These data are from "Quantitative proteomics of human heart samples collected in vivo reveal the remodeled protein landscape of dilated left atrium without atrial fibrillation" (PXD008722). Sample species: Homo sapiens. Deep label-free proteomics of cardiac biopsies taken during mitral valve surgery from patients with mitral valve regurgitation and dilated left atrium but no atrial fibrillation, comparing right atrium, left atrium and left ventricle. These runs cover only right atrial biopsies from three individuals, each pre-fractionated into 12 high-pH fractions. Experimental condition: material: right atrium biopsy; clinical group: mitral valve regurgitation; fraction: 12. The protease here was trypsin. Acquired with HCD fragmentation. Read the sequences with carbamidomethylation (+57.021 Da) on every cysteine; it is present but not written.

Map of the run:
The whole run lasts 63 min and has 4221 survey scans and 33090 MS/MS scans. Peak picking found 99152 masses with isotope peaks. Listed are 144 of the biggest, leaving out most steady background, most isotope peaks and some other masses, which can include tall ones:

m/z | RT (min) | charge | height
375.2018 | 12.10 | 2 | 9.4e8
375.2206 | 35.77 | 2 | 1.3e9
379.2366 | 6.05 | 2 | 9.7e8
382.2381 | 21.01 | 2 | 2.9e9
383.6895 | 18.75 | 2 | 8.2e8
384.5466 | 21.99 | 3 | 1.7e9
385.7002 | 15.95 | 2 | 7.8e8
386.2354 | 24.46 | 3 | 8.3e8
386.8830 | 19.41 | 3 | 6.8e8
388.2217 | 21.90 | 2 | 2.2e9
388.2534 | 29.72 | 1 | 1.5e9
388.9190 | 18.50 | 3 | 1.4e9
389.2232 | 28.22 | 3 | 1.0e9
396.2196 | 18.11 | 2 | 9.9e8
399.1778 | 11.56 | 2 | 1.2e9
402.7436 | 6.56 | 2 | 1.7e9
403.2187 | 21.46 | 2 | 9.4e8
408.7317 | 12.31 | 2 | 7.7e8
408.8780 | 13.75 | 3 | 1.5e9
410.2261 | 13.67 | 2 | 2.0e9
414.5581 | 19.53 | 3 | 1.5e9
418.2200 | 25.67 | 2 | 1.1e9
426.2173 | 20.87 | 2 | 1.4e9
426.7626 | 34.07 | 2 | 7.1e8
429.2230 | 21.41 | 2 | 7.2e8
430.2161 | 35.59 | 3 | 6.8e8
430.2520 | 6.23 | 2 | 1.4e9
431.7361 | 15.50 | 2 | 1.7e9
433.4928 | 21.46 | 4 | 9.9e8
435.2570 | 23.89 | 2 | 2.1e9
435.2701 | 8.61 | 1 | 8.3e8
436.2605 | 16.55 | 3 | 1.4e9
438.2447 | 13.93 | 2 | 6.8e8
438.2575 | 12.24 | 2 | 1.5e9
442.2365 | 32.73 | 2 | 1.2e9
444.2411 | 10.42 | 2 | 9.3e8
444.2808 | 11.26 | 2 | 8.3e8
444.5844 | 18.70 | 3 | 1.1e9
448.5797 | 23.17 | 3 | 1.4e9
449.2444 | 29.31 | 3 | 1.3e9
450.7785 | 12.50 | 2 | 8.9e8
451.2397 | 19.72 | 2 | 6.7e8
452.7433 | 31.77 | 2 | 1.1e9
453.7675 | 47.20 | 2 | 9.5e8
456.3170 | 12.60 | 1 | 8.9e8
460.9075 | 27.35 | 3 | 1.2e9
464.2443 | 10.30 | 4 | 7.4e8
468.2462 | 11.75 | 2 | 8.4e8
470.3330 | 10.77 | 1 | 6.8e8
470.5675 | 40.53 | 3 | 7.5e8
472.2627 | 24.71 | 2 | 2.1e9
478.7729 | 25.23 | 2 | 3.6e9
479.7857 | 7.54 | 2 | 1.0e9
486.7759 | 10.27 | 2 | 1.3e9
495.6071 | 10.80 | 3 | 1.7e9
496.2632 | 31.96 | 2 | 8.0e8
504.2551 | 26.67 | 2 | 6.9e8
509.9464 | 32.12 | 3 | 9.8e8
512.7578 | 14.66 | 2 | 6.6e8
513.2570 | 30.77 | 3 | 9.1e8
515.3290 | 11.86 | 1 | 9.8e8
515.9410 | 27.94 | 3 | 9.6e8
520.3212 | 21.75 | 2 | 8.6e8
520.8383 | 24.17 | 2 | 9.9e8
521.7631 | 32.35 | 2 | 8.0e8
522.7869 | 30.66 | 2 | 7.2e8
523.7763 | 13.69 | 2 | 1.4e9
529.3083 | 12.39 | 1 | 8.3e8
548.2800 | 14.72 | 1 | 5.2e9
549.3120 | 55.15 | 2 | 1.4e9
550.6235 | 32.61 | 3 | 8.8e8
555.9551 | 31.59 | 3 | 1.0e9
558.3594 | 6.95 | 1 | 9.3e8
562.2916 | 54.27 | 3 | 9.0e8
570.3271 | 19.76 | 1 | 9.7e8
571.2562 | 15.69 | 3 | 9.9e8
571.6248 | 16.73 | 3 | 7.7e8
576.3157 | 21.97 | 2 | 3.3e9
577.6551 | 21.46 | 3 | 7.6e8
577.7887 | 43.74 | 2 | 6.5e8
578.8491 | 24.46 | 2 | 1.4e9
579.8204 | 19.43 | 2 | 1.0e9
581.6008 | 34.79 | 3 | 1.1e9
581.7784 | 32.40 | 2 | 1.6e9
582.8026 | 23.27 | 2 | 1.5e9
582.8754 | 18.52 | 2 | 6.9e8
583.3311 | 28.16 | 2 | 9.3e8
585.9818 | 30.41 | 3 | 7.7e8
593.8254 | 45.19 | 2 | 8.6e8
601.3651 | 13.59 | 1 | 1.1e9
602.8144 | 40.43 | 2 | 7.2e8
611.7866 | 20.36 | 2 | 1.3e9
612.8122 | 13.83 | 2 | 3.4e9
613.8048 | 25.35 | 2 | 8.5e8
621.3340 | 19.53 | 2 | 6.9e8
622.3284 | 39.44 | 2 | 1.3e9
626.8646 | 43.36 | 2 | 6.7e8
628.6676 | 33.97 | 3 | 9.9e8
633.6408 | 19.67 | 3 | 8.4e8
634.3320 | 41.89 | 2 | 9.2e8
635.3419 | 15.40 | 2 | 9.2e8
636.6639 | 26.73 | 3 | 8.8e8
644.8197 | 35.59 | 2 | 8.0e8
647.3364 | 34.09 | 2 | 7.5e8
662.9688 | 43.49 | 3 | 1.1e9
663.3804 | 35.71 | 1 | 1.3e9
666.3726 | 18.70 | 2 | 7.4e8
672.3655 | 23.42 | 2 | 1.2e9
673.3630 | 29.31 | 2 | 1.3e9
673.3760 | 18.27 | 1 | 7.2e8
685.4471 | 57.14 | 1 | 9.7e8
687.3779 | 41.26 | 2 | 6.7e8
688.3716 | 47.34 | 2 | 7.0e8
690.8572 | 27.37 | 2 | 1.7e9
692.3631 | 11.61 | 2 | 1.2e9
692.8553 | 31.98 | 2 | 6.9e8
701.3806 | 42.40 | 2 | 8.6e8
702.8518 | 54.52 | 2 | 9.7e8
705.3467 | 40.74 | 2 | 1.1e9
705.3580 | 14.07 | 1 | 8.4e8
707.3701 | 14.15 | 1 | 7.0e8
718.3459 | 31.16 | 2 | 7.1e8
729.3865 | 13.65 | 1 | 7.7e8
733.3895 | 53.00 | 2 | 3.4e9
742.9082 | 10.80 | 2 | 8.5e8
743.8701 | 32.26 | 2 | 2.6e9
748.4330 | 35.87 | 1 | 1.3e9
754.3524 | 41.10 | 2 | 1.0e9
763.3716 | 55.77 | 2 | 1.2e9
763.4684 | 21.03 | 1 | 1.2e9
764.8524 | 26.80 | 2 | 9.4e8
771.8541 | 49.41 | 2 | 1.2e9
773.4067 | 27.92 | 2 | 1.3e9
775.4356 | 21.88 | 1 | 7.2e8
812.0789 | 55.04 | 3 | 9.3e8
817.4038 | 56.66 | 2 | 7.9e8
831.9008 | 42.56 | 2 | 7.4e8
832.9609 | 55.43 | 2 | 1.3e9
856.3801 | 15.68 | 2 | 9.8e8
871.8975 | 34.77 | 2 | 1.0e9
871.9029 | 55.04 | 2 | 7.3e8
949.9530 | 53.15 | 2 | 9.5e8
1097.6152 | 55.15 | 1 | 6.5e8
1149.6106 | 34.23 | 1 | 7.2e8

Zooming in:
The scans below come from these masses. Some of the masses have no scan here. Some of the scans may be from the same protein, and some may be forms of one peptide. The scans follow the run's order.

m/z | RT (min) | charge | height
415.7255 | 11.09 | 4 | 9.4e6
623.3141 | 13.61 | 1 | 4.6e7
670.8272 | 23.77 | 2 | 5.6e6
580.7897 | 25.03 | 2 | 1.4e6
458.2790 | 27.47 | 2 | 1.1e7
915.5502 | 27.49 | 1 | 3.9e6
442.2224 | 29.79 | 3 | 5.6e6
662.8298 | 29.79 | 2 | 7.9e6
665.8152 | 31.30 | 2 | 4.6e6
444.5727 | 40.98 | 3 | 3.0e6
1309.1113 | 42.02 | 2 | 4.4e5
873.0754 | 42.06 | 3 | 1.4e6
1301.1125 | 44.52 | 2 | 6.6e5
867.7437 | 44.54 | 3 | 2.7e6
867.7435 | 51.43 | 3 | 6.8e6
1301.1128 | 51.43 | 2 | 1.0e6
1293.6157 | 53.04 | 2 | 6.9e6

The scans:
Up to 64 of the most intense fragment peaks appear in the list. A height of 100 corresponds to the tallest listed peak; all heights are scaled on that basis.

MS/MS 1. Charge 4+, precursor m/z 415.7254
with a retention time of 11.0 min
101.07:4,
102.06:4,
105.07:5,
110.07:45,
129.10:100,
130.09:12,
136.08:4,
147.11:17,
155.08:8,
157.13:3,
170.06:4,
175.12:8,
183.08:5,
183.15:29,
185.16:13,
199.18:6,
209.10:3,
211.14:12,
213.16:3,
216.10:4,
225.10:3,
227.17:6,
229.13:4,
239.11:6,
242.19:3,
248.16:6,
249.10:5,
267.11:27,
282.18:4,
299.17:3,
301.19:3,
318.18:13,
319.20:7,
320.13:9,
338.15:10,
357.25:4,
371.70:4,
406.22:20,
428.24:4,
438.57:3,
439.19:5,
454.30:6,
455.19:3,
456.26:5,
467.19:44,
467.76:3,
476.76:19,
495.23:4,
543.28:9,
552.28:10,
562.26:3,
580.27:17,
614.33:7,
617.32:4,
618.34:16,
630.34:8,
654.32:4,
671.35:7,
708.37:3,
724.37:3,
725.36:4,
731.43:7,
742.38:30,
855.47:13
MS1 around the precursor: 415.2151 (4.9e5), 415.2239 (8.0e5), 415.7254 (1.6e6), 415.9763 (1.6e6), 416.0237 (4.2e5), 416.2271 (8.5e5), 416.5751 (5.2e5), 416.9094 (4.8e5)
Peaks accounted for: none
Candidate sequences: none found

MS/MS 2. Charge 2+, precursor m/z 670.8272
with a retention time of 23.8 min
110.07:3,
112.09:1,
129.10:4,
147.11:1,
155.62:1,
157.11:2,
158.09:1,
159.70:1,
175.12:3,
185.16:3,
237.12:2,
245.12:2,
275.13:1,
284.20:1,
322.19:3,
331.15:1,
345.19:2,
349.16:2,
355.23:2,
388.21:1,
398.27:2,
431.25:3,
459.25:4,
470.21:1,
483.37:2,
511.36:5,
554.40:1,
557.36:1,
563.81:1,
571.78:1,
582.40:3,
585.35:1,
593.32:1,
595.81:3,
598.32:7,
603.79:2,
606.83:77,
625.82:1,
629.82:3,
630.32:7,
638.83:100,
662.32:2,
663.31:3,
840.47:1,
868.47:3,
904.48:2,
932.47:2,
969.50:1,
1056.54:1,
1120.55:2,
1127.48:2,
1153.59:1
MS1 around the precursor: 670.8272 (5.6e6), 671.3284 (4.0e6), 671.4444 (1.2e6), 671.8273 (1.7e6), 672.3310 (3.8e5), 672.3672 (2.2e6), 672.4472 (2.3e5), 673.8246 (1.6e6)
Peaks accounted for: 112.09 -> imm R-NH3, 157.11 -> y1-H2O, 158.09 -> y1-NH3, 175.12 -> y1, 245.12 -> y2-NH3, 345.19 -> y3-CH4SO, 557.36 -> a5, 585.35 -> b5, 638.83 -> p-CH4SO^2, 662.32 -> p-NH3^2, 868.47 -> b8-CH4SO, 904.48 -> a8, 932.47 -> b8, 1120.55 -> y10-CH4SO
Candidate sequences:
1. RMALLM[+15.9949]AEM[+15.9949]SR (high)

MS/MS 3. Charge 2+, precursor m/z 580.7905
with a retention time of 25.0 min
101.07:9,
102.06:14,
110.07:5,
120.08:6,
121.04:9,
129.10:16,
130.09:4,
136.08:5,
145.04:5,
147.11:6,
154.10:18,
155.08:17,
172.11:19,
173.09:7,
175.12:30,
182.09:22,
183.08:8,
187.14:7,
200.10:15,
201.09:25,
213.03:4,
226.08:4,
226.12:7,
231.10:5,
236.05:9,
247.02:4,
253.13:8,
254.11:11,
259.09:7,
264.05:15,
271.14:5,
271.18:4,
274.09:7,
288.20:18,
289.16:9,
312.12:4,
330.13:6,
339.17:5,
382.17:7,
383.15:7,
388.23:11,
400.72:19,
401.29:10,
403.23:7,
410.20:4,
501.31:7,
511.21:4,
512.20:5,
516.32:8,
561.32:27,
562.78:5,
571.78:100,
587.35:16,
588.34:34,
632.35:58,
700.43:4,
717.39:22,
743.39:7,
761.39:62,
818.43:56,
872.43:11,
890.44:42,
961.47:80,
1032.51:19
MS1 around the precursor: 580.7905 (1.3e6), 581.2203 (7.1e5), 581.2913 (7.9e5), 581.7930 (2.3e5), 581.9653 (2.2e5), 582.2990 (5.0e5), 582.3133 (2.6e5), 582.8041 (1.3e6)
Peaks accounted for: 101.07 -> a1, 102.06 -> imm E, 172.11 -> a2, 173.09 -> internal AE-CO, 175.12 -> y1, 182.09 -> b2-H2O, 183.08 -> b2-NH3, 200.10 -> b2, 201.09 -> internal AE, 231.10 -> internal EE-CO, 253.13 -> b3-H2O, 254.11 -> b3-NH3, 259.09 -> internal EE, 271.14 -> b3, 271.18 -> y2-NH3, 288.20 -> y2, 312.12 -> internal AEE-H2O, 330.13 -> internal AEE, 382.17 -> b4-H2O, 383.15 -> b4-NH3, 401.29 -> y3, 511.21 -> b5-H2O, 512.20 -> b5-NH3, 561.32 -> y4, 571.78 -> p-H2O^2, 632.35 -> y5, 743.39 -> y6-H2O, 761.39 -> y6, 872.43 -> y7-H2O, 890.44 -> y7, 961.47 -> y8, 1032.51 -> y9
Candidate sequences:
1. QAAEEACILR (very high)

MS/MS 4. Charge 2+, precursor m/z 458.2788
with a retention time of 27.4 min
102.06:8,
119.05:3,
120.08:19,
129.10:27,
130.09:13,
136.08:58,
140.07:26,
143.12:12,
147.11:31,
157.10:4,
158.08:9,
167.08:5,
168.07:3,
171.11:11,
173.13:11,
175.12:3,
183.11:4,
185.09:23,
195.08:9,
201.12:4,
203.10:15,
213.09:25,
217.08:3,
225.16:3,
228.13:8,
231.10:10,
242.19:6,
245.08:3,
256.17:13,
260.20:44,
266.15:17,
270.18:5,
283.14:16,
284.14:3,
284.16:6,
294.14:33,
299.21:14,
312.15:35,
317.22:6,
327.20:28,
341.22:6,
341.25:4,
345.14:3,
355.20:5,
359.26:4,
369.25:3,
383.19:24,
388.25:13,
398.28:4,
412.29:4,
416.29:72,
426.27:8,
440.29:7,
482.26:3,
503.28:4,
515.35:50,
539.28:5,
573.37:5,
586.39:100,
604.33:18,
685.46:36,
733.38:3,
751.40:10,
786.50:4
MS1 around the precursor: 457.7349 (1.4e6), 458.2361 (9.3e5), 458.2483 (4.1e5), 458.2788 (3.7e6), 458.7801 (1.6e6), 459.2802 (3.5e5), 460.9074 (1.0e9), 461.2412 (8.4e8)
Peaks accounted for: 102.06 -> a1, 129.10 -> y1-H2O, 130.09 -> y1-NH3, 147.11 -> y1, 217.08 -> b2, 228.13 -> internal LGG, 242.19 -> y2-H2O, 260.20 -> y2, 270.18 -> internal GVL, 312.15 -> b3-H2O, 327.20 -> internal LGGV, 341.22 -> internal ILGG, 341.25 -> y3-H2O, 359.26 -> y3, 398.28 -> y4-H2O, 416.29 -> y4, 482.26 -> b5-H2O, 539.28 -> b6-H2O, 586.39 -> y6, 786.50 -> y8
Candidate sequences:
1. ESILGGVLK (high)

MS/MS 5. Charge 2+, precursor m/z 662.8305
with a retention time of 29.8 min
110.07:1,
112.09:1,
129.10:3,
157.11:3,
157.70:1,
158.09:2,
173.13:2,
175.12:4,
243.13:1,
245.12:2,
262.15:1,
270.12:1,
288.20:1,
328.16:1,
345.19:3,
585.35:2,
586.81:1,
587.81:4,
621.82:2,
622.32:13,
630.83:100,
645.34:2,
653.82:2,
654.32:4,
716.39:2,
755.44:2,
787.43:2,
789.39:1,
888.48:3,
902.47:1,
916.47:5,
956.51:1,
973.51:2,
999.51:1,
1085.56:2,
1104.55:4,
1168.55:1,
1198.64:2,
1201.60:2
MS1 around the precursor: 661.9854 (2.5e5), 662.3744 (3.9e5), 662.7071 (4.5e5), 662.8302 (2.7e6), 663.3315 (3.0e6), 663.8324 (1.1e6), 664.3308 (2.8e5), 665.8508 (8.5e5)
Compared with scan 2, this peptide measures about 15.99 Da lighter. Recurring here: that scan's b5 and y1. Shifted by that mass: scan 2's b8 to 916.47.
Peaks accounted for: 112.09 -> imm R-NH3, 157.11 -> y1-H2O, 158.09 -> y1-NH3, 175.12 -> y1, 245.12 -> y2-NH3, 262.15 -> y2, 345.19 -> y3-CH4SO, 585.35 -> b5, 630.83 -> p-CH4SO^2, 653.82 -> p-H2O^2, 654.32 -> p-NH3^2, 716.39 -> b6, 787.43 -> b7, 789.39 -> y7-CH4SO, 888.48 -> a8, 902.47 -> y8-CH4SO, 916.47 -> b8, 973.51 -> y9-CH4SO, 999.51 -> b9-CH4SO, 1104.55 -> y10-CH4SO, 1168.55 -> y10
Candidate sequences:
1. RMALLMAEM[+15.9949]SR (high)

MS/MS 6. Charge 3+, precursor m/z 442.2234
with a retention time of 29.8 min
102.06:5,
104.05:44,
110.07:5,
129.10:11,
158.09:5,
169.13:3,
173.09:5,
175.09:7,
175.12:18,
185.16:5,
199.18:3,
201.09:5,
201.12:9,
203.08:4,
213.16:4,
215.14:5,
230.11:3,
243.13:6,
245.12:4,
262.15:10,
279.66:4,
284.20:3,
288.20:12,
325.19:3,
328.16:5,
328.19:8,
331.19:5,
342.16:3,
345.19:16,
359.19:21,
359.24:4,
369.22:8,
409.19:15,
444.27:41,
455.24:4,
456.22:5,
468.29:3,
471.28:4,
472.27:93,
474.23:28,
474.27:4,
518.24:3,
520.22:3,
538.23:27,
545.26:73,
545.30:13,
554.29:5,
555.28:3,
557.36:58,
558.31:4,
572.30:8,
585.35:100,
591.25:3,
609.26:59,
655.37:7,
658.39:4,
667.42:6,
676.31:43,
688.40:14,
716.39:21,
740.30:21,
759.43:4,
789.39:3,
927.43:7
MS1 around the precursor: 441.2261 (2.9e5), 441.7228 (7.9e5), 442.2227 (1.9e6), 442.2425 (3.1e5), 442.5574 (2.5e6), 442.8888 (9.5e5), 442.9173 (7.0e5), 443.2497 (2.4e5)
Same neutral mass as scan 5, at another charge and at about the same time. The peaks in common include that scan's b5, b6, y1 and y2.
Peaks accounted for: 102.06 -> imm E, 104.05 -> imm M, 158.09 -> y1-NH3, 173.09 -> internal AE-CO, 175.09 -> internal MA-CO, 175.12 -> y1, 201.09 -> internal AE, 203.08 -> internal MA, 245.12 -> y2-NH3, 262.15 -> y2, 331.19 -> a3, 342.16 -> b3-NH3, 345.19 -> y3-CH4SO, 359.19 -> b3, 409.19 -> y3, 444.27 -> a4, 455.24 -> b4-NH3, 472.27 -> b4, 474.23 -> y4-CH4SO, 520.22 -> y4-H2O, 538.23 -> y4, 545.26 -> y5-CH4SO, 557.36 -> a5, 585.35 -> b5, 591.25 -> y5-H2O, 609.26 -> y5, 676.31 -> y6-CH4SO, 688.40 -> a6, 716.39 -> b6, 740.30 -> y6, 789.39 -> y7-CH4SO
Candidate sequences:
1. RMALLMAEM[+15.9949]SR (very high)

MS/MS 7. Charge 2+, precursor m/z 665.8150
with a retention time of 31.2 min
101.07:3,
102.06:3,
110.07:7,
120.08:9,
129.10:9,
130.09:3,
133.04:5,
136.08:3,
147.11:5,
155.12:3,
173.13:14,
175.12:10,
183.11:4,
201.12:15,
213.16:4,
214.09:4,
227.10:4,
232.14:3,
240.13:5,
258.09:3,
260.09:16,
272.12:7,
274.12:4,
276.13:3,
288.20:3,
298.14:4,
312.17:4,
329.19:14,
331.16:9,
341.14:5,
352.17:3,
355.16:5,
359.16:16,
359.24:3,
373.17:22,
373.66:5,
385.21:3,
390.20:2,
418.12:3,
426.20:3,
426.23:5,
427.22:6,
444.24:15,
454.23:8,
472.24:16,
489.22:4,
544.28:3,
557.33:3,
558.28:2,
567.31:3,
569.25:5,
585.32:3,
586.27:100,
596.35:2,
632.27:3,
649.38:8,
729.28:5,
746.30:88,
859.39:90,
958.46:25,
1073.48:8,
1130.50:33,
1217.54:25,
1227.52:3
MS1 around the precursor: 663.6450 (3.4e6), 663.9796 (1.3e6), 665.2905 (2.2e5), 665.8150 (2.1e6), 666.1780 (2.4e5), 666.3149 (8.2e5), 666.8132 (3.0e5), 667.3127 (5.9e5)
Peaks accounted for: 133.04 -> imm C(cam), 173.13 -> a2, 175.12 -> y1, 183.11 -> b2-H2O, 201.12 -> b2, 213.16 -> internal VL, 232.14 -> y2, 240.13 -> b3-H2O, 258.09 -> internal CP, 260.09 -> internal SGD, 272.12 -> internal GDV, 274.12 -> internal LC, 312.17 -> y3-NH3, 329.19 -> y3, 355.16 -> b4-H2O, 359.16 -> internal SGDV, 373.17 -> b4, 373.66 -> y6^2, 385.21 -> internal GDVL, 418.12 -> internal CPC, 444.24 -> a5, 454.23 -> b5-H2O, 472.24 -> b5, 489.22 -> y4, 557.33 -> a6, 567.31 -> b6-H2O, 569.25 -> y5-NH3, 585.32 -> b6, 586.27 -> y5, 729.28 -> y6-NH3, 746.30 -> y6, 859.39 -> y7, 958.46 -> y8, 1073.48 -> y9, 1130.50 -> y10, 1217.54 -> y11
Candidate sequences:
1. LSGDVLCPCPGR (very high)

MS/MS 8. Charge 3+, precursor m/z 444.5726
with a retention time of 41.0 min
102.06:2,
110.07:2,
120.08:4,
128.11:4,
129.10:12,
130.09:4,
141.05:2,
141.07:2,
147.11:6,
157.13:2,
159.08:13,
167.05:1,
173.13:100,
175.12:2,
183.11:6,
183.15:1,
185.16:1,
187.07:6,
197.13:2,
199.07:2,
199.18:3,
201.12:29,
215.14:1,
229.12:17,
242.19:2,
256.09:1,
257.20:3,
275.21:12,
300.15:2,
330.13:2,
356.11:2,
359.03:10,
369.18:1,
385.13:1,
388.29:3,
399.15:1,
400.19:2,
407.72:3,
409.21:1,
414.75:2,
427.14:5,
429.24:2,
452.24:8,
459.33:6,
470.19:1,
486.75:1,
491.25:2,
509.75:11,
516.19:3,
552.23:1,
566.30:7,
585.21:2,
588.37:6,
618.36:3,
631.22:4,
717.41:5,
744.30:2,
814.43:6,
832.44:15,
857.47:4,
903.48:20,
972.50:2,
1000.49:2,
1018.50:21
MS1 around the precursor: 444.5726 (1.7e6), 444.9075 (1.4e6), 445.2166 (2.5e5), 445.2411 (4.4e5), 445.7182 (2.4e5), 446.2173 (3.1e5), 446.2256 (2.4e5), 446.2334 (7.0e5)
Peaks accounted for: 102.06 -> imm E, 129.10 -> y1-H2O, 130.09 -> y1-NH3, 147.11 -> y1, 159.08 -> internal DA-CO, 173.13 -> a2, 183.11 -> b2-H2O, 187.07 -> internal DA, 201.12 -> b2, 229.12 -> internal LD, 242.19 -> internal IK, 257.20 -> y2-H2O, 275.21 -> y2, 300.15 -> internal LDA, 330.13 -> internal EEA, 388.29 -> y3, 407.72 -> y7-H2O^2, 452.24 -> y8^2, 459.33 -> y4, 509.75 -> y9^2, 566.30 -> y10^2, 588.37 -> y5, 717.41 -> y6, 814.43 -> y7-H2O, 832.44 -> y7, 903.48 -> y8, 1000.49 -> y9-H2O, 1018.50 -> y9
Candidate sequences:
1. SLLDAS[+27.9949]EEAIKK (high)

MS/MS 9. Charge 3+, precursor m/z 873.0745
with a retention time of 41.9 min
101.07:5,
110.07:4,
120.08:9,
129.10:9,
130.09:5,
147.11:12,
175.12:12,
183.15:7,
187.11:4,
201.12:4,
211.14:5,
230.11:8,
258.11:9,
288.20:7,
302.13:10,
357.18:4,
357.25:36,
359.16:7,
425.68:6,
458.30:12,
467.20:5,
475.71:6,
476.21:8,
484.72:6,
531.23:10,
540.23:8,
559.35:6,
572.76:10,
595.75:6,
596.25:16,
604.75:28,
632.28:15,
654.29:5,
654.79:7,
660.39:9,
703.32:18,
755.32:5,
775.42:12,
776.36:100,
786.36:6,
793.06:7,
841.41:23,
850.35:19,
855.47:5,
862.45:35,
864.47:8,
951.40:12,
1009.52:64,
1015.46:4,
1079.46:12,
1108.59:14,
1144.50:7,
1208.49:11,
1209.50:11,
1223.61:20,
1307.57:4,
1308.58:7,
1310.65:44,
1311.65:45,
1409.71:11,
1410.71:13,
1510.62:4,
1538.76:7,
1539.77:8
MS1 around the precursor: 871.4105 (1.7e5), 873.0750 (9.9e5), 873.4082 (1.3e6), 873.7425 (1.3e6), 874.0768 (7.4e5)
Peaks accounted for: 101.07 -> imm Q, 120.08 -> imm F, 129.10 -> y1-H2O, 130.09 -> y1-NH3, 147.11 -> y1, 183.15 -> internal PI-CO, 187.11 -> internal VS, 211.14 -> internal PI, 230.11 -> internal TQ, 258.11 -> internal QE, 302.13 -> internal VSD, 357.18 -> internal QEV, 357.25 -> y3, 359.16 -> internal TQE, 425.68 -> b7^2, 458.30 -> y4, 467.20 -> b8-H2O^2, 531.23 -> b9-H2O^2, 540.23 -> b9^2, 559.35 -> y5, 595.75 -> b10-H2O^2, 604.75 -> b10^2, 632.28 -> b5, 654.29 -> b11^2, 654.79 -> b11^2 13C, 660.39 -> y6, 703.32 -> b6, 755.32 -> b13^2, 775.42 -> y7, 786.36 -> b7-CH4SO, 850.35 -> b7, 862.45 -> y8, 951.40 -> b8, 1009.52 -> y9, 1015.46 -> b9-CH4SO, 1079.46 -> b9, 1108.59 -> y10, 1144.50 -> b10-CH4SO, 1208.49 -> b10, 1209.50 -> b10 13C, 1223.61 -> y11, 1307.57 -> b11, 1310.65 -> y12, 1311.65 -> y12 13C, 1409.71 -> y13, 1410.71 -> y13 13C, 1538.76 -> y14, 1539.77 -> y14 13C
Candidate sequences:
1. ARM[+15.9949]QEAM[+15.9949]TQEVSDVFSDTTTPIK (very high)

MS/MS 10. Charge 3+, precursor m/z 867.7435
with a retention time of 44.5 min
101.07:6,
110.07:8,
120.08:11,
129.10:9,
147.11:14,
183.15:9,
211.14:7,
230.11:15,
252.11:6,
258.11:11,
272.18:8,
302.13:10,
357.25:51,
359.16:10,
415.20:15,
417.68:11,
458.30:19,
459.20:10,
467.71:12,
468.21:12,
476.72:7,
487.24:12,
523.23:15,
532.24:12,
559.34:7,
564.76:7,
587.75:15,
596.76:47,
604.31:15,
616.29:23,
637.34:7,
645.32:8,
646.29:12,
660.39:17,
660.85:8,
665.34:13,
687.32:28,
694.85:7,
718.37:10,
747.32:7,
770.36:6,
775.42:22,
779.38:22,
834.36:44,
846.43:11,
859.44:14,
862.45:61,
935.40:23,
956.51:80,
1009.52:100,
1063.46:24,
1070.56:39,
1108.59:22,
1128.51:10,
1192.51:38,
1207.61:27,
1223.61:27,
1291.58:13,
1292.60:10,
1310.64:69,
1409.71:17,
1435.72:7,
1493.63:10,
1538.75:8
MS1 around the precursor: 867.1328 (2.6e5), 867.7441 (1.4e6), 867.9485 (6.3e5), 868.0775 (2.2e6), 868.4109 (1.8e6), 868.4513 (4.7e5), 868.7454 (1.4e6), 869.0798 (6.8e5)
Against scan 9, the neutral mass is about 15.99 Da lighter. The peaks in common include scan 9's y7, y8, y9, y10, y11, y12, y13 and y14. Shifted by that mass, divided by the ion's charge: scan 9's b5 to 616.29, b6 to 687.32, b7 to 834.36, b7^2 to 417.68, b8 to 935.40.
Peaks accounted for: 101.07 -> imm Q, 120.08 -> imm F, 129.10 -> y1-H2O, 147.11 -> y1, 183.15 -> internal PI-CO, 211.14 -> internal PI, 230.11 -> internal TQ, 258.11 -> internal QE, 302.13 -> internal VSD, 357.25 -> y3, 359.16 -> internal TQE, 417.68 -> b7^2, 458.30 -> y4, 459.20 -> b8-H2O^2, 468.21 -> b8^2, 487.24 -> b4, 523.23 -> b9-H2O^2, 532.24 -> b9^2, 559.34 -> y5, 587.75 -> b10-H2O^2, 596.76 -> b10^2, 616.29 -> b5, 646.29 -> b11^2, 660.39 -> y6, 687.32 -> b6, 747.32 -> b13^2, 770.36 -> b7-CH4SO, 775.42 -> y7, 834.36 -> b7, 862.45 -> y8, 935.40 -> b8, 1009.52 -> y9, 1063.46 -> b9, 1108.59 -> y10, 1128.51 -> b10-CH4SO, 1192.51 -> b10, 1223.61 -> y11, 1291.58 -> b11, 1310.64 -> y12, 1409.71 -> y13, 1493.63 -> b13, 1538.75 -> y14
Candidate sequences:
1. ARMQEAM[+15.9949]TQEVSDVFSDTTTPIK (very high)

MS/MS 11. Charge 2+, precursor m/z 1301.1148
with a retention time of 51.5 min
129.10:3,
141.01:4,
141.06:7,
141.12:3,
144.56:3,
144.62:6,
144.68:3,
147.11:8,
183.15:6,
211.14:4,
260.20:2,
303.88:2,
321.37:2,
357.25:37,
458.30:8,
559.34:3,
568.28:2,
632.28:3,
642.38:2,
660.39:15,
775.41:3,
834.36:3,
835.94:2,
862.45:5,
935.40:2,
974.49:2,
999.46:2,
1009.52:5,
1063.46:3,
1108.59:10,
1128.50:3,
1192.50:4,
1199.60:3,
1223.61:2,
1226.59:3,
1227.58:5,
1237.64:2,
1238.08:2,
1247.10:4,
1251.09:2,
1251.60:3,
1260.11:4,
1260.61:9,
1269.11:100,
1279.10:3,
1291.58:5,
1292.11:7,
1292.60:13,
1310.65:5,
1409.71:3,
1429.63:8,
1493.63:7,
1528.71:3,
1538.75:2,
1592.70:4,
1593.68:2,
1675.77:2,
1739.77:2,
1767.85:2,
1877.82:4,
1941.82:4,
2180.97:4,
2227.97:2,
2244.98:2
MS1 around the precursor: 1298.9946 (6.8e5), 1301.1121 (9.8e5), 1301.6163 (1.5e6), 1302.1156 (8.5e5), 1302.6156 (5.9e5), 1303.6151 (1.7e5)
The same neutral mass as scan 10, in a different charge state, but 7 min later. A modification may sit on another residue here, which would move the fragments between the two sites. Recurring here: scan 10's y7, y8, y9, y10, y11, y12, y13 and y14.
Peaks accounted for: 129.10 -> y1-H2O, 147.11 -> y1, 183.15 -> internal PI-CO, 211.14 -> internal PI, 260.20 -> y2, 357.25 -> y3, 458.30 -> y4, 559.34 -> y5, 568.28 -> b5-CH4SO, 632.28 -> b5, 642.38 -> y6-H2O, 660.39 -> y6, 775.41 -> y7, 834.36 -> b7, 862.45 -> y8, 935.40 -> b8, 999.46 -> b9-CH4SO, 1009.52 -> y9, 1063.46 -> b9, 1108.59 -> y10, 1128.50 -> b10-CH4SO, 1192.50 -> b10, 1223.61 -> y11, 1227.58 -> b11-CH4SO, 1269.11 -> p-CH4SO^2, 1291.58 -> b11, 1292.11 -> p-H2O^2, 1292.60 -> p-NH3^2, 1310.65 -> y12, 1409.71 -> y13, 1429.63 -> b13-CH4SO, 1493.63 -> b13, 1528.71 -> b14-CH4SO, 1538.75 -> y14, 1592.70 -> b14, 1675.77 -> b15-CH4SO, 1739.77 -> b15, 1767.85 -> y16, 1877.82 -> b17-CH4SO, 1941.82 -> b17, 2180.97 -> b20-CH4SO, 2244.98 -> b20
Candidate sequences:
1. ARM[+15.9949]QEAMTQEVSDVFSDTTTPIK (high)
2. ARMQEAM[+15.9949]TQEVSDVFSDTTTPIK (very low)

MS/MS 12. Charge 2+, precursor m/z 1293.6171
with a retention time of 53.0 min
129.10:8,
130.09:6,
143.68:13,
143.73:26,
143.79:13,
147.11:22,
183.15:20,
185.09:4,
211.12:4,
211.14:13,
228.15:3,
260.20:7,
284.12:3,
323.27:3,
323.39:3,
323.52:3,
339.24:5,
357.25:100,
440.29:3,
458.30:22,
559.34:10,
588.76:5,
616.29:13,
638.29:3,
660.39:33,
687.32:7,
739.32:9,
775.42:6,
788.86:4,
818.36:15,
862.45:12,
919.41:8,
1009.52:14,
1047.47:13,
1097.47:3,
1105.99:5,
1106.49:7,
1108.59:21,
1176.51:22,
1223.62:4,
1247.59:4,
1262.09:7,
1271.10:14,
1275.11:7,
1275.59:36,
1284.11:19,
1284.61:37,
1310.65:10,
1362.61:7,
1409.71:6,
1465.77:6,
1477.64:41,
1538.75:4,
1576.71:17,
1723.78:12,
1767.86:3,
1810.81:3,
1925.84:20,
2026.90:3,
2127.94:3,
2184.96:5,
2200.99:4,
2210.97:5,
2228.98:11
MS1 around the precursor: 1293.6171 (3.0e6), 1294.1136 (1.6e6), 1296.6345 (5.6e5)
Peaks accounted for: 129.10 -> y1-H2O, 130.09 -> y1-NH3, 147.11 -> y1, 183.15 -> internal PI-CO, 211.12 -> b2-NH3, 211.14 -> internal PI, 228.15 -> b2, 260.20 -> y2, 339.24 -> y3-H2O, 357.25 -> y3, 440.29 -> y4-H2O, 458.30 -> y4, 559.34 -> y5, 616.29 -> b5, 638.29 -> b11^2, 660.39 -> y6, 687.32 -> b6, 739.32 -> b13^2, 775.42 -> y7, 788.86 -> b14^2, 818.36 -> b7, 862.45 -> y8, 919.41 -> b8, 1009.52 -> y9, 1047.47 -> b9, 1105.99 -> b20-H2O^2, 1106.49 -> b20-NH3^2, 1108.59 -> y10, 1176.51 -> b10, 1223.62 -> y11, 1247.59 -> a11, 1275.59 -> b11, 1284.11 -> p-H2O^2, 1284.61 -> p-NH3^2, 1310.65 -> y12, 1362.61 -> b12, 1409.71 -> y13, 1477.64 -> b13, 1538.75 -> y14, 1576.71 -> b14, 1723.78 -> b15, 1767.86 -> y16, 1810.81 -> b16, 1925.84 -> b17, 2026.90 -> b18, 2127.94 -> b19, 2200.99 -> a20, 2210.97 -> b20-H2O, 2228.98 -> b20
Candidate sequences:
1. ARMQEAMTQEVSDVFSDTTTPIK as its M+1 isotope (very high)

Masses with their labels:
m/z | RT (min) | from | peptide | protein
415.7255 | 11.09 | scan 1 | unlabelled | -
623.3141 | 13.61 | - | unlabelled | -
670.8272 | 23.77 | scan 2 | RMALLM[+15.9949]AEM[+15.9949]SR | VCL
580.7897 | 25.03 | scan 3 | QAAEEACILR | CLEC14A
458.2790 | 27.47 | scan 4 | ESILGGVLK | DOCK7
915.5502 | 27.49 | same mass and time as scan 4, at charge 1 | ESILGGVLK | DOCK7
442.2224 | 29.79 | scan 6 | RMALLMAEM[+15.9949]SR | VCL
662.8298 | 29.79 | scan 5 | RMALLMAEM[+15.9949]SR | VCL
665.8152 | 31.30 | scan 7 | LSGDVLCPCPGR | CLEC14A
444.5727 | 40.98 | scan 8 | SLLDAS[+27.9949]EEAIKK | VCL
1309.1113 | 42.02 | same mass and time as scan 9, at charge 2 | ARM[+15.9949]QEAM[+15.9949]TQEVSDVFSDTTTPIK | VCL
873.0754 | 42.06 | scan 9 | ARM[+15.9949]QEAM[+15.9949]TQEVSDVFSDTTTPIK | VCL
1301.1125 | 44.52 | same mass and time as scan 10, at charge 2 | ARMQEAM[+15.9949]TQEVSDVFSDTTTPIK | VCL
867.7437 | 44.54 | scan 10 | ARMQEAM[+15.9949]TQEVSDVFSDTTTPIK | VCL
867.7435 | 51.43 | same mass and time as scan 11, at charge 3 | ARM[+15.9949]QEAMTQEVSDVFSDTTTPIK (site uncertain) | VCL
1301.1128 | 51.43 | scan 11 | ARM[+15.9949]QEAMTQEVSDVFSDTTTPIK (site uncertain) | VCL
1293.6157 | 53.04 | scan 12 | ARMQEAMTQEVSDVFSDTTTPIK as its M+1 isotope | VCL

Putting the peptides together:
- Scans 2, 5, 6, 8, 9, 10, 11 and 12: 3 peptides of Vinculin (VCL, P18206). These scans cover residues 585-607, 721-732 and 993-1003 of its 1134 residues.
- Scans 3 and 7: 2 peptides of C-type lectin domain family 14 member A (CLEC14A, Q86T13). These scans cover residues 48-57 and 238-249 of its 490 residues.